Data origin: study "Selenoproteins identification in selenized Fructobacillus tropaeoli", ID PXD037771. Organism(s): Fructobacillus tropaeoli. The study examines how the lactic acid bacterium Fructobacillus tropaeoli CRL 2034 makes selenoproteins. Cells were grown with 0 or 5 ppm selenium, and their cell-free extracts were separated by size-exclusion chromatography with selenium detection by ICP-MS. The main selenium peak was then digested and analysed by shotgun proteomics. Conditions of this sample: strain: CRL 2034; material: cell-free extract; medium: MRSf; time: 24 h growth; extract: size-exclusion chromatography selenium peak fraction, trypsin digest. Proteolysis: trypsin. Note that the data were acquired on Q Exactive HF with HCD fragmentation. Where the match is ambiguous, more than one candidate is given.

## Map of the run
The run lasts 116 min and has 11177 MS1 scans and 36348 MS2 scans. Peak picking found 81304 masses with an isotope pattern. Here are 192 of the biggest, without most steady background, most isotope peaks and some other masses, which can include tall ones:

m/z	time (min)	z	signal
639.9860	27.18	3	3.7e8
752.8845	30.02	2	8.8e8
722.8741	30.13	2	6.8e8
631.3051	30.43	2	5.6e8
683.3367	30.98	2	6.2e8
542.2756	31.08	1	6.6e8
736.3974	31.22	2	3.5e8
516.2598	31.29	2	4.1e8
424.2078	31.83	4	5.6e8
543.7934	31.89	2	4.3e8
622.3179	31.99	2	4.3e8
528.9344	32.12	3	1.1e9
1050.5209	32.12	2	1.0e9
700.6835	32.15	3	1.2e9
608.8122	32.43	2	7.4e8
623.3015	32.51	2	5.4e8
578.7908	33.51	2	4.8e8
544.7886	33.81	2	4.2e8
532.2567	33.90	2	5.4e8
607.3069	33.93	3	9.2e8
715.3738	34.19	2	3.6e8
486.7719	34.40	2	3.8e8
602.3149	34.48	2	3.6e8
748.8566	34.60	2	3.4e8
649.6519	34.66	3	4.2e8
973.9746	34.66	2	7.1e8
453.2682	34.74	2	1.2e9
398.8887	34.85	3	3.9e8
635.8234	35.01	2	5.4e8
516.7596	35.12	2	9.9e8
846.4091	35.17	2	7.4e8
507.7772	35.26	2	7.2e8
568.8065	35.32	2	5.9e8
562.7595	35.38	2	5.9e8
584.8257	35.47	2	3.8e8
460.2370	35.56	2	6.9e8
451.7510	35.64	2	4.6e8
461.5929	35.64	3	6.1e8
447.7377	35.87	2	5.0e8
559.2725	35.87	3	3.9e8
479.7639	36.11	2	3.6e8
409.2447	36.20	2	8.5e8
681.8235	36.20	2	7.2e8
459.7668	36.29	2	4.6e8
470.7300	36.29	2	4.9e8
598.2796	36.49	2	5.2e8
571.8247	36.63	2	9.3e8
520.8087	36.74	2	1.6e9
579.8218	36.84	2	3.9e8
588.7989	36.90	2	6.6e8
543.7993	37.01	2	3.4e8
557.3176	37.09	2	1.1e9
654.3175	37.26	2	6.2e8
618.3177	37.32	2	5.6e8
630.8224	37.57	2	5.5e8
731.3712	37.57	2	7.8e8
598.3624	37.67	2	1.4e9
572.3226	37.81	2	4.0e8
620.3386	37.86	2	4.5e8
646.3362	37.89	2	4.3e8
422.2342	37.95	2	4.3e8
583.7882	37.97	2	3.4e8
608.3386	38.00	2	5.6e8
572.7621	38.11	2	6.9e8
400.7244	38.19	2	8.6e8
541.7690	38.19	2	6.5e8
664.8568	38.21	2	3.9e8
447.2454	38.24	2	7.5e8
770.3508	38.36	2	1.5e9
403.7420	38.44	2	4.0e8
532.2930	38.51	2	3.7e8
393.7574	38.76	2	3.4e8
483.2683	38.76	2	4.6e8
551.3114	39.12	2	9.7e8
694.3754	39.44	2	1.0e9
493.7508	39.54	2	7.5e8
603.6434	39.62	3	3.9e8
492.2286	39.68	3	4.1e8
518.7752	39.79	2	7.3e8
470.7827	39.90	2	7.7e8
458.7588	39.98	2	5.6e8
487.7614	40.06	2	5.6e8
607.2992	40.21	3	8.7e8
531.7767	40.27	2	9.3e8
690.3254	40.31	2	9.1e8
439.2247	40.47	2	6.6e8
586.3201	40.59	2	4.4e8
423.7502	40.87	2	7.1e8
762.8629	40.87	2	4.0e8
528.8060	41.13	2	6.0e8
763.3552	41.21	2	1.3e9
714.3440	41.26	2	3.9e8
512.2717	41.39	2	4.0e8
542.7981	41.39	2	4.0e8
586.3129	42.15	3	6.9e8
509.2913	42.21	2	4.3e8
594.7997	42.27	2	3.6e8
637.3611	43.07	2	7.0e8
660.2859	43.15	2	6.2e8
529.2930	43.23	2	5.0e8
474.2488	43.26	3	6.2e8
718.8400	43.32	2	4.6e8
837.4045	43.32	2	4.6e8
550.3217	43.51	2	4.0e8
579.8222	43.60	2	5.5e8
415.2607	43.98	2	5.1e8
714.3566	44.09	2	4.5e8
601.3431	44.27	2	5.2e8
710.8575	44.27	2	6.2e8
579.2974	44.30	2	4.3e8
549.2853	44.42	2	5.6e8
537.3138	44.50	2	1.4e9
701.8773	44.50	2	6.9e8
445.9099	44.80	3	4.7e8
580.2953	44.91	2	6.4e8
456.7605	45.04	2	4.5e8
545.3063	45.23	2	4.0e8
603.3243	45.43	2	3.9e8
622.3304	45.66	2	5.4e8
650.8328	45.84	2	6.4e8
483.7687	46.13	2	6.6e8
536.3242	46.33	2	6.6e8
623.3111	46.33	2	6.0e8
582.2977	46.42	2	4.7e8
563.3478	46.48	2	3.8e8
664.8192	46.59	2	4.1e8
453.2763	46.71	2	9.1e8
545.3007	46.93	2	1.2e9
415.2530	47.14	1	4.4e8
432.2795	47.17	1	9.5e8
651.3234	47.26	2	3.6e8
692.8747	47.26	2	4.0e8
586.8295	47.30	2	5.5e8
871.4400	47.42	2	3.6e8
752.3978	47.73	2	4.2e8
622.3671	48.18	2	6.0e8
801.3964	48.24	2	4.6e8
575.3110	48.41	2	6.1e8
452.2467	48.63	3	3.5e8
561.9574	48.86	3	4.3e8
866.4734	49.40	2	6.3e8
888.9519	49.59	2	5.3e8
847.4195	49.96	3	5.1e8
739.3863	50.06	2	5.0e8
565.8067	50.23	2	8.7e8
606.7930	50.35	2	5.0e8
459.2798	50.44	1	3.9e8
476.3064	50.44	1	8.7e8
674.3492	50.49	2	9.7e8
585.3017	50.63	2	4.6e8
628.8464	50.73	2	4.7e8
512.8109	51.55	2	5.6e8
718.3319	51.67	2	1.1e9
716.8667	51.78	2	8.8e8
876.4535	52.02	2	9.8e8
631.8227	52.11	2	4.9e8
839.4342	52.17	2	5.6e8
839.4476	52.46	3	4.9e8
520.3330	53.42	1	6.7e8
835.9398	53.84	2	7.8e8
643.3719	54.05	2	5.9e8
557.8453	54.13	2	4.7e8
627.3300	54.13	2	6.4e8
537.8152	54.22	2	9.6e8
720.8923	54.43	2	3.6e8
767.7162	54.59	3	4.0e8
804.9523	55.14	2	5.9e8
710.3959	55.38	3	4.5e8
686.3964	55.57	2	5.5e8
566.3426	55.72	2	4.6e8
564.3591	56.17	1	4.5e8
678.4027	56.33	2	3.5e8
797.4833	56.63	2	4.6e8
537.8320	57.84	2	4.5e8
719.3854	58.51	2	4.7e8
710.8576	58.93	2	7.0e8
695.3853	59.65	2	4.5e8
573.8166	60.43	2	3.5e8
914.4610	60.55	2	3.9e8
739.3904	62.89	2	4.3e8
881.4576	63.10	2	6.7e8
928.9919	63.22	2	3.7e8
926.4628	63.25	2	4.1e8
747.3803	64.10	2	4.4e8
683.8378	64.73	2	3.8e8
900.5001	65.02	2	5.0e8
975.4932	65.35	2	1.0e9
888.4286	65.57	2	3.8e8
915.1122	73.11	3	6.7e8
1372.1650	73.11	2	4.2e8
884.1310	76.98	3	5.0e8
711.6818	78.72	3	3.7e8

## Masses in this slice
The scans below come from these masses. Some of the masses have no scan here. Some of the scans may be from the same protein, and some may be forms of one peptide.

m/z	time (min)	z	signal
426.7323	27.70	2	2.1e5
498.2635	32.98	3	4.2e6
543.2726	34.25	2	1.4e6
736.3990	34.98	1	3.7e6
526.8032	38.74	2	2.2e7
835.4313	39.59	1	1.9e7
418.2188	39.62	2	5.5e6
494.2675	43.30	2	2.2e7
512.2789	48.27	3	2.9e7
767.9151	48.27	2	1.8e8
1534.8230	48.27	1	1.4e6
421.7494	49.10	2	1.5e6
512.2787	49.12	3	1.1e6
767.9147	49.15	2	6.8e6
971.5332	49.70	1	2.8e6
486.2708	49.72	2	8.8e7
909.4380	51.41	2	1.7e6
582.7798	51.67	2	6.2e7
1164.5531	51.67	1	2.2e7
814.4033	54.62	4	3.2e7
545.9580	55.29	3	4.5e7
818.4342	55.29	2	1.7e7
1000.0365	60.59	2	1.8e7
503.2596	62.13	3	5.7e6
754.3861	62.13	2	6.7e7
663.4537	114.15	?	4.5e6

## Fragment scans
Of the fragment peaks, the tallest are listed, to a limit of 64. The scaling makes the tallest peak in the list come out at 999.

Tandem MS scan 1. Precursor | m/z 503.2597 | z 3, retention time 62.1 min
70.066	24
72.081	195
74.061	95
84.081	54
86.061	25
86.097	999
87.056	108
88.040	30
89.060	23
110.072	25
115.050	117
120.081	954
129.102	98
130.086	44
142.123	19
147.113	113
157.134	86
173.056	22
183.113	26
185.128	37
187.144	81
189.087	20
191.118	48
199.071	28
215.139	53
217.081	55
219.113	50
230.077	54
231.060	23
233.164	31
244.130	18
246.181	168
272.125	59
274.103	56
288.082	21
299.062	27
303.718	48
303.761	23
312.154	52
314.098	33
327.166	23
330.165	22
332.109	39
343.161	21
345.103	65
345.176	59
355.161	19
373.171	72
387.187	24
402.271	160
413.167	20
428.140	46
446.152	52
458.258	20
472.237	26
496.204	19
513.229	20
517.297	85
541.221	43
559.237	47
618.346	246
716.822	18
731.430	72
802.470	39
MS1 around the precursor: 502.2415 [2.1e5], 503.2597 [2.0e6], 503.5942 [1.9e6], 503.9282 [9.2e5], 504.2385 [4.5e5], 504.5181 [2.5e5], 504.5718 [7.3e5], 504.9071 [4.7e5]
Fragment matches: {"y1": 147.113, "y1²⁺": 74.061, "y2": 246.181, "y4": 402.271, "y5": 517.297, "y6": 618.346, "y7": 731.430, "y8": 802.470, "b2": 115.050, "b3": 230.077, "b4": 345.103, "b5": 446.152, "b6": 559.237, "y1-H2O": 129.102, "y1-NH3": 130.086, "b5-H2O": 428.140, "b6-H2O": 541.221, "a2": 87.056, "internal AL-CO": 157.134, "internal GD": 173.056, "internal AL": 185.128, "internal TL-CO": 187.144, "internal DT-CO": 189.087, "internal FA-CO": 191.118, "internal DT-H2O": 199.071, "internal TL": 215.139, "internal DT": 217.081, "internal FA": 219.113, "internal DD": 231.060, "internal DGV": 272.125, "internal TDG": 274.103, "internal GDD": 288.082, "internal DTL-H2O": 312.154, "internal DDT-H2O": 314.098, "internal DTL": 330.165, "internal DDT": 332.109, "internal TDGV": 373.171, "internal LTDG": 387.187, "immonium V": 72.081, "immonium K-NH3": 84.081, "immonium L/I": 86.097, "immonium D": 88.040, "immonium F": 120.081}
Peptide matches:
- GGDDTLFALTDGVVK (near certain)

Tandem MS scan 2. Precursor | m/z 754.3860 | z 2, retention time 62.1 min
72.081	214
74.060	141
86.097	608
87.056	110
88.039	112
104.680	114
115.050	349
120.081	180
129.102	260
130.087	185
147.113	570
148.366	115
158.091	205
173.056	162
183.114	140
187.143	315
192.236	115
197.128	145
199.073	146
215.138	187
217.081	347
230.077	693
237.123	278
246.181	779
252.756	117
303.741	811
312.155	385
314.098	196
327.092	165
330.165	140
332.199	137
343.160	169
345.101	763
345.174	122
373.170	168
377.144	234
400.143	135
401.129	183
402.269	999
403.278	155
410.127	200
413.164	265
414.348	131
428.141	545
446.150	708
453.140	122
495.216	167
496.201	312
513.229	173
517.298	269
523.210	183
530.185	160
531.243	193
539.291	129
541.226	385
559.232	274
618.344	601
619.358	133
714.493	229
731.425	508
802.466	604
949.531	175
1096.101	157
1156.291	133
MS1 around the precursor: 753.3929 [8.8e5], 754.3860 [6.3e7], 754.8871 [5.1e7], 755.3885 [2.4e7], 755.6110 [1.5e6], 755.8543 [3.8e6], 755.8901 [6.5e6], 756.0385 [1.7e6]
Same neutral mass as scan 1, in a different charge state and at about the same time. Shared peaks include that scan's b6, y1, y2, y4, y5, y6, y7 and y8.
Fragment matches: {"y1": 147.113, "y2": 246.181, "y4": 402.269, "y5": 517.298, "y6": 618.344, "y7": 731.425, "y8": 802.466, "y9": 949.531, "b2": 115.050, "b3": 230.077, "b4": 345.101, "b5": 446.150, "b6": 559.232, "y1-H2O": 129.102, "y1-NH3": 130.087, "b4-H2O": 327.092, "b5-H2O": 428.141, "b6-H2O": 541.226, "a2": 87.056, "a6": 531.243, "internal GD": 173.056, "internal TL-CO": 187.143, "internal TL-H2O": 197.128, "internal DT-H2O": 199.073, "internal TL": 215.138, "internal DT": 217.081, "internal DTL-H2O": 312.155, "internal DTL": 330.165, "internal LFA": 332.199, "internal TDGV": 373.170, "immonium V": 72.081, "immonium T": 74.060, "immonium L/I": 86.097, "immonium D": 88.039, "immonium F": 120.081}
Peptide matches:
- GGDDTLFALTDGVVK (near certain)

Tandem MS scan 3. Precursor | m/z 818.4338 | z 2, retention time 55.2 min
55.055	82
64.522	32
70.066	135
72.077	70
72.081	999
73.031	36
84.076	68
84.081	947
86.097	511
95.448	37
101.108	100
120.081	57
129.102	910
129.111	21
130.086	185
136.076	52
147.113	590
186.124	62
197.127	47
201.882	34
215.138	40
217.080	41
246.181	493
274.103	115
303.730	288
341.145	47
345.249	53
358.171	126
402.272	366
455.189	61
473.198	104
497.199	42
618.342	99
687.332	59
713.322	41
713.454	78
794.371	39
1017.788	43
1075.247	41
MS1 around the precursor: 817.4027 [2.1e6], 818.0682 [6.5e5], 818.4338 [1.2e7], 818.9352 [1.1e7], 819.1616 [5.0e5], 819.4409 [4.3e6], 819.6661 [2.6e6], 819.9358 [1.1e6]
Compared with scan 2, the neutral mass is about 128.10 Da heavier. Recurring here: scan 2's y1, y2, y4 and y6. Moved by the same mass: that scan's b3 to 358.171 (b4 here), b4 to 473.198 (b5 here), b6 to 687.332 (b7 here).
Fragment matches: {"y1": 147.113, "y2": 246.181, "y3": 345.249, "y4": 402.272, "y6": 618.342, "b2": 186.124, "b4": 358.171, "b5": 473.198, "b7": 687.332, "y1-H2O": 129.102, "y1-NH3": 130.086, "b4-NH3": 341.145, "b5-H2O": 455.189, "a1": 101.108, "internal TL-H2O": 197.127, "internal TL": 215.138, "internal DT": 217.080, "internal TDG": 274.103, "immonium V": 72.081, "immonium K-NH3": 84.081, "immonium L/I": 86.097, "immonium F": 120.081}
Peptide matches:
- KGGDDTLFALTDGVVK (near certain)

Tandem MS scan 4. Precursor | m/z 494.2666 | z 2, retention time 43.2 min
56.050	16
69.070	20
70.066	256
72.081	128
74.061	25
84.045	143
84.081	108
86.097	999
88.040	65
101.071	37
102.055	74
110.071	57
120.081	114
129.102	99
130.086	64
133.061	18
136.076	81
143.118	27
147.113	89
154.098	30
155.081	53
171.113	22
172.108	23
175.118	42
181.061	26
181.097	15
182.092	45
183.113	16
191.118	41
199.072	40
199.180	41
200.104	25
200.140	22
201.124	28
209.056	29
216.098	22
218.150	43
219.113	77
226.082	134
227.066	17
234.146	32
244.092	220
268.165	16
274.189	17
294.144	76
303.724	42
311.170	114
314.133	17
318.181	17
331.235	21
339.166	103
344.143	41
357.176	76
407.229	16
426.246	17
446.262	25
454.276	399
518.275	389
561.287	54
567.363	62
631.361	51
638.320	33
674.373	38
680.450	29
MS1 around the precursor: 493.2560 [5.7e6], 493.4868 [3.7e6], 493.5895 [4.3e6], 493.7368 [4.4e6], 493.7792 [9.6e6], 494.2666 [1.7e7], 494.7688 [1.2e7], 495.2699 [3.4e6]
Fragment matches: {"y1": 175.118, "y2": 274.189, "y4": 518.275, "y5": 631.361, "b2": 244.092, "b3": 357.176, "y4-CH4SO": 454.276, "y5-CH4SO": 567.363, "b2-H2O": 226.082, "b2-NH3": 227.066, "b3-H2O": 339.166, "a1": 102.055, "a2": 216.098, "immonium P": 70.066, "immonium V": 72.081, "immonium E-H2O": 84.045, "immonium L/I": 86.097}
Peptide matches:
- ENLLPM[Oxidation]VR (near certain)
Further peaks fit a co-eluting peptide: QAIIDDLAK/2 at m/z 493.78, with y1 147.113, b2 200.104, y2 218.150, y3 331.235, y4 446.262, y5 561.287, y6 674.373

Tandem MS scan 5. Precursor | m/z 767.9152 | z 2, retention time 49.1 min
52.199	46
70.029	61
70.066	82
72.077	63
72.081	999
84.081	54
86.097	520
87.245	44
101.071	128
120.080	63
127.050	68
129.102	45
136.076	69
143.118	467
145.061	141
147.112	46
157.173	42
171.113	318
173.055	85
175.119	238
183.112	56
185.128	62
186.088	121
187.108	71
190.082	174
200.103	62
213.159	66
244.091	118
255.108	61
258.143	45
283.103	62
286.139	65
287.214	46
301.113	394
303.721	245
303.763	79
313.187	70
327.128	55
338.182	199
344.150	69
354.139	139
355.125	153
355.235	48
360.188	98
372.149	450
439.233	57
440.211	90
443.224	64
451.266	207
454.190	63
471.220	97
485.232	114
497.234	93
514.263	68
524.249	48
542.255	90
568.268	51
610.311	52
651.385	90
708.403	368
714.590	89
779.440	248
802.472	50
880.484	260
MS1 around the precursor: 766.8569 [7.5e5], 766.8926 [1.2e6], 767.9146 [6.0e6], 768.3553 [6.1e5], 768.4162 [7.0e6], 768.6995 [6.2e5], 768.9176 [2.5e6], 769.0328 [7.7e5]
Fragment matches: {"y1": 175.119, "y2": 338.182, "y3": 451.266, "y5": 651.385, "y6": 708.403, "y7": 779.440, "y8": 880.484, "b2": 171.113, "b3": 286.139, "b5": 471.220, "b6": 542.255, "b5-NH3": 454.190, "b6-H2O": 524.249, "a2": 143.118, "a3": 258.143, "a5": 443.224, "a6": 514.263, "internal GS-H2O": 127.050, "internal GS": 145.061, "internal DG": 173.055, "internal AL": 185.128, "internal GQ": 186.088, "internal QA": 200.103, "internal ADG": 244.091, "internal DGQ": 301.113, "internal QAL": 313.187, "internal ADGQ": 372.149, "immonium V": 72.081, "immonium L/I": 86.097, "immonium Q": 101.071, "immonium Y": 136.076}
Peptide matches:
- VADGQALTAGSIIYR (near certain)

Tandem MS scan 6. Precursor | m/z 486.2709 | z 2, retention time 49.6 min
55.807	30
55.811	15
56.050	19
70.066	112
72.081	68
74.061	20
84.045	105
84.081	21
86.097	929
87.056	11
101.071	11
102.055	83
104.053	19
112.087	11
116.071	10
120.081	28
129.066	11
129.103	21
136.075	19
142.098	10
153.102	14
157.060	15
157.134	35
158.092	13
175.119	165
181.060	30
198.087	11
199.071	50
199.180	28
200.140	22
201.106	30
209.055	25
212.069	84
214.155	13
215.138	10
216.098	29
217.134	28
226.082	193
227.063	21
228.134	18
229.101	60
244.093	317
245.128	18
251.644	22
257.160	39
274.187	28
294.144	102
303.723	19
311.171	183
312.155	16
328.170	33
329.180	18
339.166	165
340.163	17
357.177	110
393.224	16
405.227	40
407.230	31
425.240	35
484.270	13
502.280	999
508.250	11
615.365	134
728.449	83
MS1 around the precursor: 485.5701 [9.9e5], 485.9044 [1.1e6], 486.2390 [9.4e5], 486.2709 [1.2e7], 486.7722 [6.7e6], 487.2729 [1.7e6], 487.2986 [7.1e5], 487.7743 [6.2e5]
Relative to scan 4, this peptide measures about 15.99 Da lighter. Recurring here: that scan's b2, b3, y1 and y2. Moved by the same mass: scan 4's y4 to 502.280, y5 to 615.365.
Fragment matches: {"y1": 175.119, "y2": 274.187, "y3": 405.227, "y4": 502.280, "y4²⁺": 251.644, "y5": 615.365, "y6": 728.449, "b2": 244.093, "b3": 357.177, "y1-NH3": 158.092, "y2-NH3": 257.160, "y4-H2O": 484.270, "b2-H2O": 226.082, "b2-NH3": 227.063, "b3-H2O": 339.166, "a1": 102.055, "a2": 216.098, "a3": 329.180, "internal NL-CO": 200.140, "internal PM-CO": 201.106, "internal NL": 228.134, "internal PM": 229.101, "internal PMV": 328.170, "immonium P": 70.066, "immonium V": 72.081, "immonium E-H2O": 84.045, "immonium L/I": 86.097, "immonium N": 87.056, "immonium M": 104.053, "immonium R-NH3": 112.087}
Peptide matches:
- ENLLPMVR (near certain)

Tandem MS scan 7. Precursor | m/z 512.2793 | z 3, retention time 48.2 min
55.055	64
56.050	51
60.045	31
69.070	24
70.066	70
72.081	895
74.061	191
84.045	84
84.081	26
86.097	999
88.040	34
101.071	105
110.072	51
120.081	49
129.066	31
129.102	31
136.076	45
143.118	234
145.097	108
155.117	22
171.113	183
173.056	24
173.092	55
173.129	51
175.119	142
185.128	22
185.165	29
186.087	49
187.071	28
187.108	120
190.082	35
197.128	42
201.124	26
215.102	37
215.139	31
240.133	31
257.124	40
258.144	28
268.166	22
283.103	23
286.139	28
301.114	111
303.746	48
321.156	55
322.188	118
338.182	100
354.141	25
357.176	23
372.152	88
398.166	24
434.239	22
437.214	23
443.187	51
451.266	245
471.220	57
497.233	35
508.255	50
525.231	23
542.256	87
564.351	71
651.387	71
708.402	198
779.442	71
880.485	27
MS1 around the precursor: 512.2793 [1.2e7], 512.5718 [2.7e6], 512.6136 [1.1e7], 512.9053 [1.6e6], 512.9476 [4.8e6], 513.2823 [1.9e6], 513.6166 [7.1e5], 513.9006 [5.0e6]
The same neutral mass as scan 5, at another charge. Recurring here: scan 5's b6, y1, y2, y3, y5, y6, y7 and y8.
Fragment matches: {"y1": 175.119, "y2": 338.182, "y3": 451.266, "y4": 564.351, "y5": 651.387, "y6": 708.402, "y7": 779.442, "y8": 880.485, "b2": 171.113, "b3": 286.139, "b5": 471.220, "b6": 542.256, "y2-NH3": 321.156, "y3-NH3": 434.239, "b6-NH3": 525.231, "a2": 143.118, "a3": 258.144, "internal AG": 129.066, "internal TA-CO": 145.097, "internal DG": 173.056, "internal TA": 173.092, "internal SI-CO": 173.129, "internal AL": 185.128, "internal GQ": 186.087, "internal AD": 187.071, "internal LT-H2O": 197.128, "internal SI": 201.124, "internal LT": 215.139, "internal GQA": 257.124, "internal DGQ": 301.114, "internal ADGQ": 372.152, "immonium S": 60.045, "immonium V": 72.081, "immonium T": 74.061, "immonium Q-NH3": 84.045, "immonium L/I": 86.097, "immonium D": 88.040, "immonium Q": 101.071, "immonium Y": 136.076}
Peptide matches:
- VADGQALTAGSIIYR (near certain)

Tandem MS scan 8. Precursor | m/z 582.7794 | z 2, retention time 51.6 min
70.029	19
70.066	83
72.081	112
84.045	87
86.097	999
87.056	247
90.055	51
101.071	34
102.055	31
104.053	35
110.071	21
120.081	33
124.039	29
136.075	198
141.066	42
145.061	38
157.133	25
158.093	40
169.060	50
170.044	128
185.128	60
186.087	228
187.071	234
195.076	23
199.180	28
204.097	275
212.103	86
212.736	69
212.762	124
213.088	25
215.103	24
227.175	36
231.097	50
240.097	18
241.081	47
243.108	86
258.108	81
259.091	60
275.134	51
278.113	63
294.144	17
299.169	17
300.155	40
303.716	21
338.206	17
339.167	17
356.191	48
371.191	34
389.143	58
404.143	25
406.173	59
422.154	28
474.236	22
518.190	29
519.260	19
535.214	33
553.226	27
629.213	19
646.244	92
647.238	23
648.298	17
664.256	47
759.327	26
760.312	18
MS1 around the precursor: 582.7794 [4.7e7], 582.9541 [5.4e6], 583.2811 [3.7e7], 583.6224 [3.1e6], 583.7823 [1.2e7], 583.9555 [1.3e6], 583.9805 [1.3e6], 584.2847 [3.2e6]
Fragment matches: {"y1": 90.055, "y2": 204.097, "y3": 275.134, "b2": 259.091, "b3": 422.154, "b5": 664.256, "y2-H2O": 186.087, "y2-NH3": 187.071, "y3-NH3": 258.108, "y4-NH3": 371.191, "b2-H2O": 241.081, "b3-H2O": 404.143, "b4-H2O": 518.190, "b5-H2O": 646.244, "b6-H2O": 759.327, "b6-NH3": 760.312, "a1": 102.055, "a2": 231.097, "internal LA-CO": 157.133, "internal LA": 185.128, "internal LL-CO": 199.180, "internal LL": 227.175, "internal NQ": 243.108, "internal YN": 278.113, "internal LAN": 299.169, "internal NQL": 356.191, "internal YNQ": 406.173, "internal EYNQ": 535.214, "immonium E-H2O": 84.045, "immonium L/I": 86.097, "immonium N": 87.056, "immonium Q": 101.071, "immonium Y": 136.075}
Peptide matches:
- EEYNQLLANA (near certain)

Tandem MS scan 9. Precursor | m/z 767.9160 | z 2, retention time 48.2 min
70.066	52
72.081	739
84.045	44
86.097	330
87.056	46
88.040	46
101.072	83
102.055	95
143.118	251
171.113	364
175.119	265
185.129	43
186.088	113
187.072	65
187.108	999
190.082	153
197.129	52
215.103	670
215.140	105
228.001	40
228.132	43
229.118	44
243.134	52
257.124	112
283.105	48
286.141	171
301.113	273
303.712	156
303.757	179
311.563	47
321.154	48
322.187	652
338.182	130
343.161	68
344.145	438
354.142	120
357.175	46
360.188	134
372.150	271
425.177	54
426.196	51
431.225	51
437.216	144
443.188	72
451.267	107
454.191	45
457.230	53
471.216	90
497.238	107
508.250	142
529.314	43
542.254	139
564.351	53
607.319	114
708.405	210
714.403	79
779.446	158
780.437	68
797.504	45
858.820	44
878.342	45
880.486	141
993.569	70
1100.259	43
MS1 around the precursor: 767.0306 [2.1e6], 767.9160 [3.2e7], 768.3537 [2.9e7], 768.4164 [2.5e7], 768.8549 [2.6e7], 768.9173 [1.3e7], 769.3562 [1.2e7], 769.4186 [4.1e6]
Same neutral mass as scan 7, at another charge and at about the same time. The peaks in common include that scan's b6, y1, y2, y3, y4, y6, y7 and y8.
Fragment matches: {"y1": 175.119, "y2": 338.182, "y3": 451.267, "y4": 564.351, "y6": 708.405, "y7": 779.446, "y8": 880.486, "y9": 993.569, "b2": 171.113, "b3": 286.141, "b4": 343.161, "b5": 471.216, "b6": 542.254, "y2-NH3": 321.154, "b5-NH3": 454.191, "a2": 143.118, "internal GQA": 257.124, "internal DGQ": 301.113, "internal ADGQ": 372.150, "immonium V": 72.081, "immonium Q-NH3": 84.045, "immonium L/I": 86.097, "immonium D": 88.040, "immonium Q": 101.072}
Peptide matches:
- VADGQALTAGSIIYR (near certain)
Further peaks fit a co-eluting peptide: DVELNDDQVADFR/2 at m/z 768.35, with b2 215.103, y2 322.187, b3 344.145, y3 437.216, b4 457.230, y4 508.250, y5 607.319

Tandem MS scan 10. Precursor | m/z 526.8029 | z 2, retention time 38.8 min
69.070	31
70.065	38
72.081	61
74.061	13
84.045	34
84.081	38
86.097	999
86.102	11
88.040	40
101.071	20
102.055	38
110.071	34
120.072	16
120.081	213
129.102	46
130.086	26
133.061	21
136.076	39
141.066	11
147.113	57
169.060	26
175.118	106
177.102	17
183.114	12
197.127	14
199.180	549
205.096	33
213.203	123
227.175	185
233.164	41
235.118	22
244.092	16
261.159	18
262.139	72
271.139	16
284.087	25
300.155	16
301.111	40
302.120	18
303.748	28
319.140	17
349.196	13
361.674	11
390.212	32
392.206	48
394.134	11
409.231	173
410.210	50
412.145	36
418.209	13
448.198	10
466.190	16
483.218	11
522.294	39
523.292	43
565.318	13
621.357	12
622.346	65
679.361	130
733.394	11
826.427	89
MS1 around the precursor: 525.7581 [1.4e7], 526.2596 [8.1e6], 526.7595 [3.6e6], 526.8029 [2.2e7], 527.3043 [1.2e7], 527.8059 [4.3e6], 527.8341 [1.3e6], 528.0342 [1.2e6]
Fragment matches: {"y1": 175.118, "y3": 409.231, "y5": 565.318, "y6": 622.346, "y7": 679.361, "y8": 826.427, "b2": 227.175, "y3-NH3": 392.206, "a2": 199.180, "internal FG-CO": 177.102, "internal VP": 197.127, "internal FG": 205.096, "internal IF-CO": 233.164, "internal PH": 235.118, "internal IF": 261.159, "internal GGGV": 271.139, "internal FGGG": 319.140, "immonium P": 70.065, "immonium V": 72.081, "immonium L/I": 86.097, "immonium H": 110.071, "immonium F": 120.081}
Peptide matches:
- IIFGGGVPHR (near certain)

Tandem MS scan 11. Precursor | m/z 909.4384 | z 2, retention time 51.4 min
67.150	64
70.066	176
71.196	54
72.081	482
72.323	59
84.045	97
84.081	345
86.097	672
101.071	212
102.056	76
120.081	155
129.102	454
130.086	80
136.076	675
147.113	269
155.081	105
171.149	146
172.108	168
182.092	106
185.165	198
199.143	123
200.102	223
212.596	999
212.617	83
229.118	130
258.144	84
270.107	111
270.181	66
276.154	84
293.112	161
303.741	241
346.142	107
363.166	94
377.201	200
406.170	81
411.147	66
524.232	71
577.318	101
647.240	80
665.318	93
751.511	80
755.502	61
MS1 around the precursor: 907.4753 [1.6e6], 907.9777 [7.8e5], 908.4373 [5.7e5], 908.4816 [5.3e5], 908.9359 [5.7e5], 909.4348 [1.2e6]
Fragment matches: none
Peptide matches: unidentified

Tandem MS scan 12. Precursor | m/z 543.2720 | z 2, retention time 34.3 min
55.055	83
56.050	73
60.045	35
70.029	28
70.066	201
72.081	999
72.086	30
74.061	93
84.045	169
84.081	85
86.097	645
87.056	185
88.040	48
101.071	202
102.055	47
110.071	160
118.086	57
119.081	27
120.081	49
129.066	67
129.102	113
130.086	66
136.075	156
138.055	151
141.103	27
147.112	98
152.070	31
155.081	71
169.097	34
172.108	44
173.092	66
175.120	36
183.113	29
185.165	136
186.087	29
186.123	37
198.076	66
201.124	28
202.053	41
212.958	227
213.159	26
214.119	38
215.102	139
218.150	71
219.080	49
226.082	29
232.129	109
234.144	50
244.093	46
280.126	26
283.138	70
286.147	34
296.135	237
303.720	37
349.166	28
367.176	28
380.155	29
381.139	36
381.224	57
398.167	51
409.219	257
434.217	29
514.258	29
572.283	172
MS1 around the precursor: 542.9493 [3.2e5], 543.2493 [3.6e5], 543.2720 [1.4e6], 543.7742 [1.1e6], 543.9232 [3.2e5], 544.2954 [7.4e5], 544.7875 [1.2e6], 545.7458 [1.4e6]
Fragment matches: {"y1": 118.086, "y2": 232.129, "y5": 514.258, "b3": 296.135, "b4": 409.219, "b5": 572.283, "y2-H2O": 214.119, "y2-NH3": 215.102, "a4": 381.224, "internal PG": 155.081, "internal GQ": 186.087, "internal PGQ": 283.138, "immonium P": 70.066, "immonium V": 72.081, "immonium T": 74.061, "immonium Q-NH3": 84.045, "immonium L/I": 86.097, "immonium N": 87.056, "immonium Q": 101.071, "immonium H": 110.071, "immonium Y": 136.075}
Peptide matches:
- GTHIYPGQNV (very likely)

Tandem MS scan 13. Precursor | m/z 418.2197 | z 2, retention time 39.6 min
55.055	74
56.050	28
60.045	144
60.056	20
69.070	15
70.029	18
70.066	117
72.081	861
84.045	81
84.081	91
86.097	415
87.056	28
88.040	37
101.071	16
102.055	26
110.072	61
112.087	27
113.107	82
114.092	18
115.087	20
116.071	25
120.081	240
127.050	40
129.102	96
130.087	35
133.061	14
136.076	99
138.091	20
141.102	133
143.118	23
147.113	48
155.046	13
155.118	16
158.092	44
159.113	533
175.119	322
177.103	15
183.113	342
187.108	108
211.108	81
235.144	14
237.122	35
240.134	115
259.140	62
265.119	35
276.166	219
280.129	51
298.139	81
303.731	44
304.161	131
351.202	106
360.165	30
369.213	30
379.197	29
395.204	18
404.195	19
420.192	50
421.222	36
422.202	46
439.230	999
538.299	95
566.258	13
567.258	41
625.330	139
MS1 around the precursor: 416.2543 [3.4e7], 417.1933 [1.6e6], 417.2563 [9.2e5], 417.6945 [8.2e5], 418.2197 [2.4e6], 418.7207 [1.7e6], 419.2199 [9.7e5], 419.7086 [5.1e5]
Fragment matches: {"y1": 175.119, "y2": 276.166, "y3": 439.230, "y4": 538.299, "y5": 625.330, "b2": 211.108, "b3": 298.139, "y1-NH3": 158.092, "y2-NH3": 259.140, "y3-H2O": 421.222, "y3-NH3": 422.202, "y5-H2O²⁺": 304.161, "b3-H2O": 280.129, "b4-H2O": 379.197, "a1": 84.045, "a2": 183.113, "internal VS-CO": 159.113, "internal VS": 187.108, "internal YT-CO": 237.122, "internal YT": 265.119, "immonium S": 60.045, "immonium V": 72.081, "immonium Q": 101.071, "immonium R-NH3": 112.087, "immonium Y": 136.076}
Peptide matches:
- [Gln->pyro-Glu]-QVSVYTR (near certain)

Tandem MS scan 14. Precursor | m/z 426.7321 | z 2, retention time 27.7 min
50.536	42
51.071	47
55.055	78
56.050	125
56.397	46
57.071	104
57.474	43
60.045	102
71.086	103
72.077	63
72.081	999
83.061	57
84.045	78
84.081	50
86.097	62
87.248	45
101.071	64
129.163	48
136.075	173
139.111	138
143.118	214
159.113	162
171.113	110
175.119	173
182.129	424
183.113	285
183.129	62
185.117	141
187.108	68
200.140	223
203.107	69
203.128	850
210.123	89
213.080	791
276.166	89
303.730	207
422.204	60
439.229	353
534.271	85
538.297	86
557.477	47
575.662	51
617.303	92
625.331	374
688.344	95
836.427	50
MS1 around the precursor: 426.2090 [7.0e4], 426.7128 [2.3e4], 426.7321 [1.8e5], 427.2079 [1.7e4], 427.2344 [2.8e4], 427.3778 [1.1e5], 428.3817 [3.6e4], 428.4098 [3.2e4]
Compared with scan 13, this peptide measures about 17.02 Da heavier. Shared peaks include that scan's y1, y2, y3, y4 and y5.
Fragment matches: {"y1": 175.119, "y2": 276.166, "y3": 439.229, "y4": 538.297, "y5": 625.331, "y3-NH3": 422.204, "b2-H2O": 210.123, "a1": 101.071, "a2": 200.140, "immonium S": 60.045, "immonium V": 72.081, "immonium Q-NH3": 84.045, "immonium Y": 136.075}
Peptide matches:
- QVSVYTR (near certain)

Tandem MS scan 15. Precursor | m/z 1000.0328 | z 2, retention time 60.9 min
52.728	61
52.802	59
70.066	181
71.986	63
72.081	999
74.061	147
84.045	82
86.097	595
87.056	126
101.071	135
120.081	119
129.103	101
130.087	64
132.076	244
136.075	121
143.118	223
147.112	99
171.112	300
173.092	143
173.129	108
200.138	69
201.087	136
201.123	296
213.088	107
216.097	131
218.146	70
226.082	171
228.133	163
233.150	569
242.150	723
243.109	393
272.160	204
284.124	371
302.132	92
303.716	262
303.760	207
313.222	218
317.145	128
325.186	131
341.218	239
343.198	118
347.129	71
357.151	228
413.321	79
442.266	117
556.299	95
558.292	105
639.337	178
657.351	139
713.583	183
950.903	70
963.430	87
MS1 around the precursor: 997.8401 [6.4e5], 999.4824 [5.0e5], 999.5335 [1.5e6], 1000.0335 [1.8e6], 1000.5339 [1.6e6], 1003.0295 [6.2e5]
Fragment matches: none
Peptide matches: unknown

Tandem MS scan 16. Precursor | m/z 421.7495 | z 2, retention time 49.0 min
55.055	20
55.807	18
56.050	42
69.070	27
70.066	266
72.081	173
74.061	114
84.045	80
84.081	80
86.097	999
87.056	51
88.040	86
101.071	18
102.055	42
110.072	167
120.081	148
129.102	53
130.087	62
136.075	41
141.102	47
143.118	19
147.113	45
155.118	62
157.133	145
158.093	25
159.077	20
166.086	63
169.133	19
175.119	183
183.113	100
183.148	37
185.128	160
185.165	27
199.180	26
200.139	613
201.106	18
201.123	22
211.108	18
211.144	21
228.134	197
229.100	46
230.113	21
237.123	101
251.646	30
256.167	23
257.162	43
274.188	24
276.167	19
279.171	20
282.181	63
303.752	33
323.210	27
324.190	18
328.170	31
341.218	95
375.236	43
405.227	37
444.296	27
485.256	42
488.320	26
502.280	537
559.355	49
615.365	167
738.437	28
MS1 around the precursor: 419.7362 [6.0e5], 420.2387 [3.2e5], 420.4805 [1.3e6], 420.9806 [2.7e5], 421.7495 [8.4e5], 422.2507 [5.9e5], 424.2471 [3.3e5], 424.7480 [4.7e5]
Against scan 6, this peptide measures about 129.04 Da lighter. The peaks in common include that scan's y1, y2, y3, y4, y4²⁺ and y5. Moved by the same mass: that scan's b3 to 228.134 (b2 here).
Fragment matches: {"y1": 175.119, "y2": 274.188, "y3": 405.227, "y4": 502.280, "y4²⁺": 251.646, "y5": 615.365, "b2": 228.134, "b3": 341.218, "y1-NH3": 158.093, "y2-NH3": 257.162, "y4-NH3": 485.256, "b2-NH3": 211.108, "b3-H2O": 323.210, "b3-NH3": 324.190, "a1": 87.056, "a2": 200.139, "internal LP-CO": 183.148, "internal PM-CO": 201.106, "internal LP": 211.144, "internal PM": 229.100, "internal PMV": 328.170, "immonium P": 70.066, "immonium V": 72.081, "immonium L/I": 86.097}
Peptide matches:
- NLLPMVR (near certain)

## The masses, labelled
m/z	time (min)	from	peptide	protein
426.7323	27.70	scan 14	QVSVYTR	rpmA
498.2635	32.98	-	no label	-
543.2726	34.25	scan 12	GTHIYPGQNV	rpmA
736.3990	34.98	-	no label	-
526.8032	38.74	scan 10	IIFGGGVPHR	Fructokinase (A0A3F3H2T3)
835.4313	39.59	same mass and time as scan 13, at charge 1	[Gln->pyro-Glu]-QVSVYTR	rpmA
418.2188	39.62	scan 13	[Gln->pyro-Glu]-QVSVYTR	rpmA
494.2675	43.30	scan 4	ENLLPM[Oxidation]VR	Fructokinase (A0A3F3H2T3)
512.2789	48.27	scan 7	VADGQALTAGSIIYR	rpmA
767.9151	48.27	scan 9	VADGQALTAGSIIYR	rpmA
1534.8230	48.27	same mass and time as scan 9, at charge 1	VADGQALTAGSIIYR	rpmA
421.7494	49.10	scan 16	NLLPMVR	Fructokinase (A0A3F3H2T3)
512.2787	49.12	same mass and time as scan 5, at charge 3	VADGQALTAGSIIYR	rpmA
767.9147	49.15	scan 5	VADGQALTAGSIIYR	rpmA
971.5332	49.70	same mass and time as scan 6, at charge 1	ENLLPMVR	Fructokinase (A0A3F3H2T3)
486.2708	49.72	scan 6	ENLLPMVR	Fructokinase (A0A3F3H2T3)
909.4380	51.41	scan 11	no label	-
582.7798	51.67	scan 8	EEYNQLLANA	rpmA
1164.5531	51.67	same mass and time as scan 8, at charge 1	EEYNQLLANA	rpmA
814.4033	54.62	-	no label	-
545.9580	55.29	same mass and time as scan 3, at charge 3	KGGDDTLFALTDGVVK	rpmA
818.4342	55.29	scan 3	KGGDDTLFALTDGVVK	rpmA
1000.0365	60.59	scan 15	no label	-
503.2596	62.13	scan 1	GGDDTLFALTDGVVK	rpmA
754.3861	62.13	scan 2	GGDDTLFALTDGVVK	rpmA
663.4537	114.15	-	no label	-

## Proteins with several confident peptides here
- Scans 1, 2, 3, 5, 7, 8, 9, 12, 13 and 14: 6 peptides of Large ribosomal subunit protein bL27 (rpmA, A0A3F3GZM8). These scans cover residues 35-49, 52-61, 63-78 and 88-104 of its 104 residues.
- Scans 4, 6, 10 and 16: 3 peptides of Fructokinase (FTRO_0070900, A0A3F3H2T3). These scans cover residues 229-246 of its 292 residues.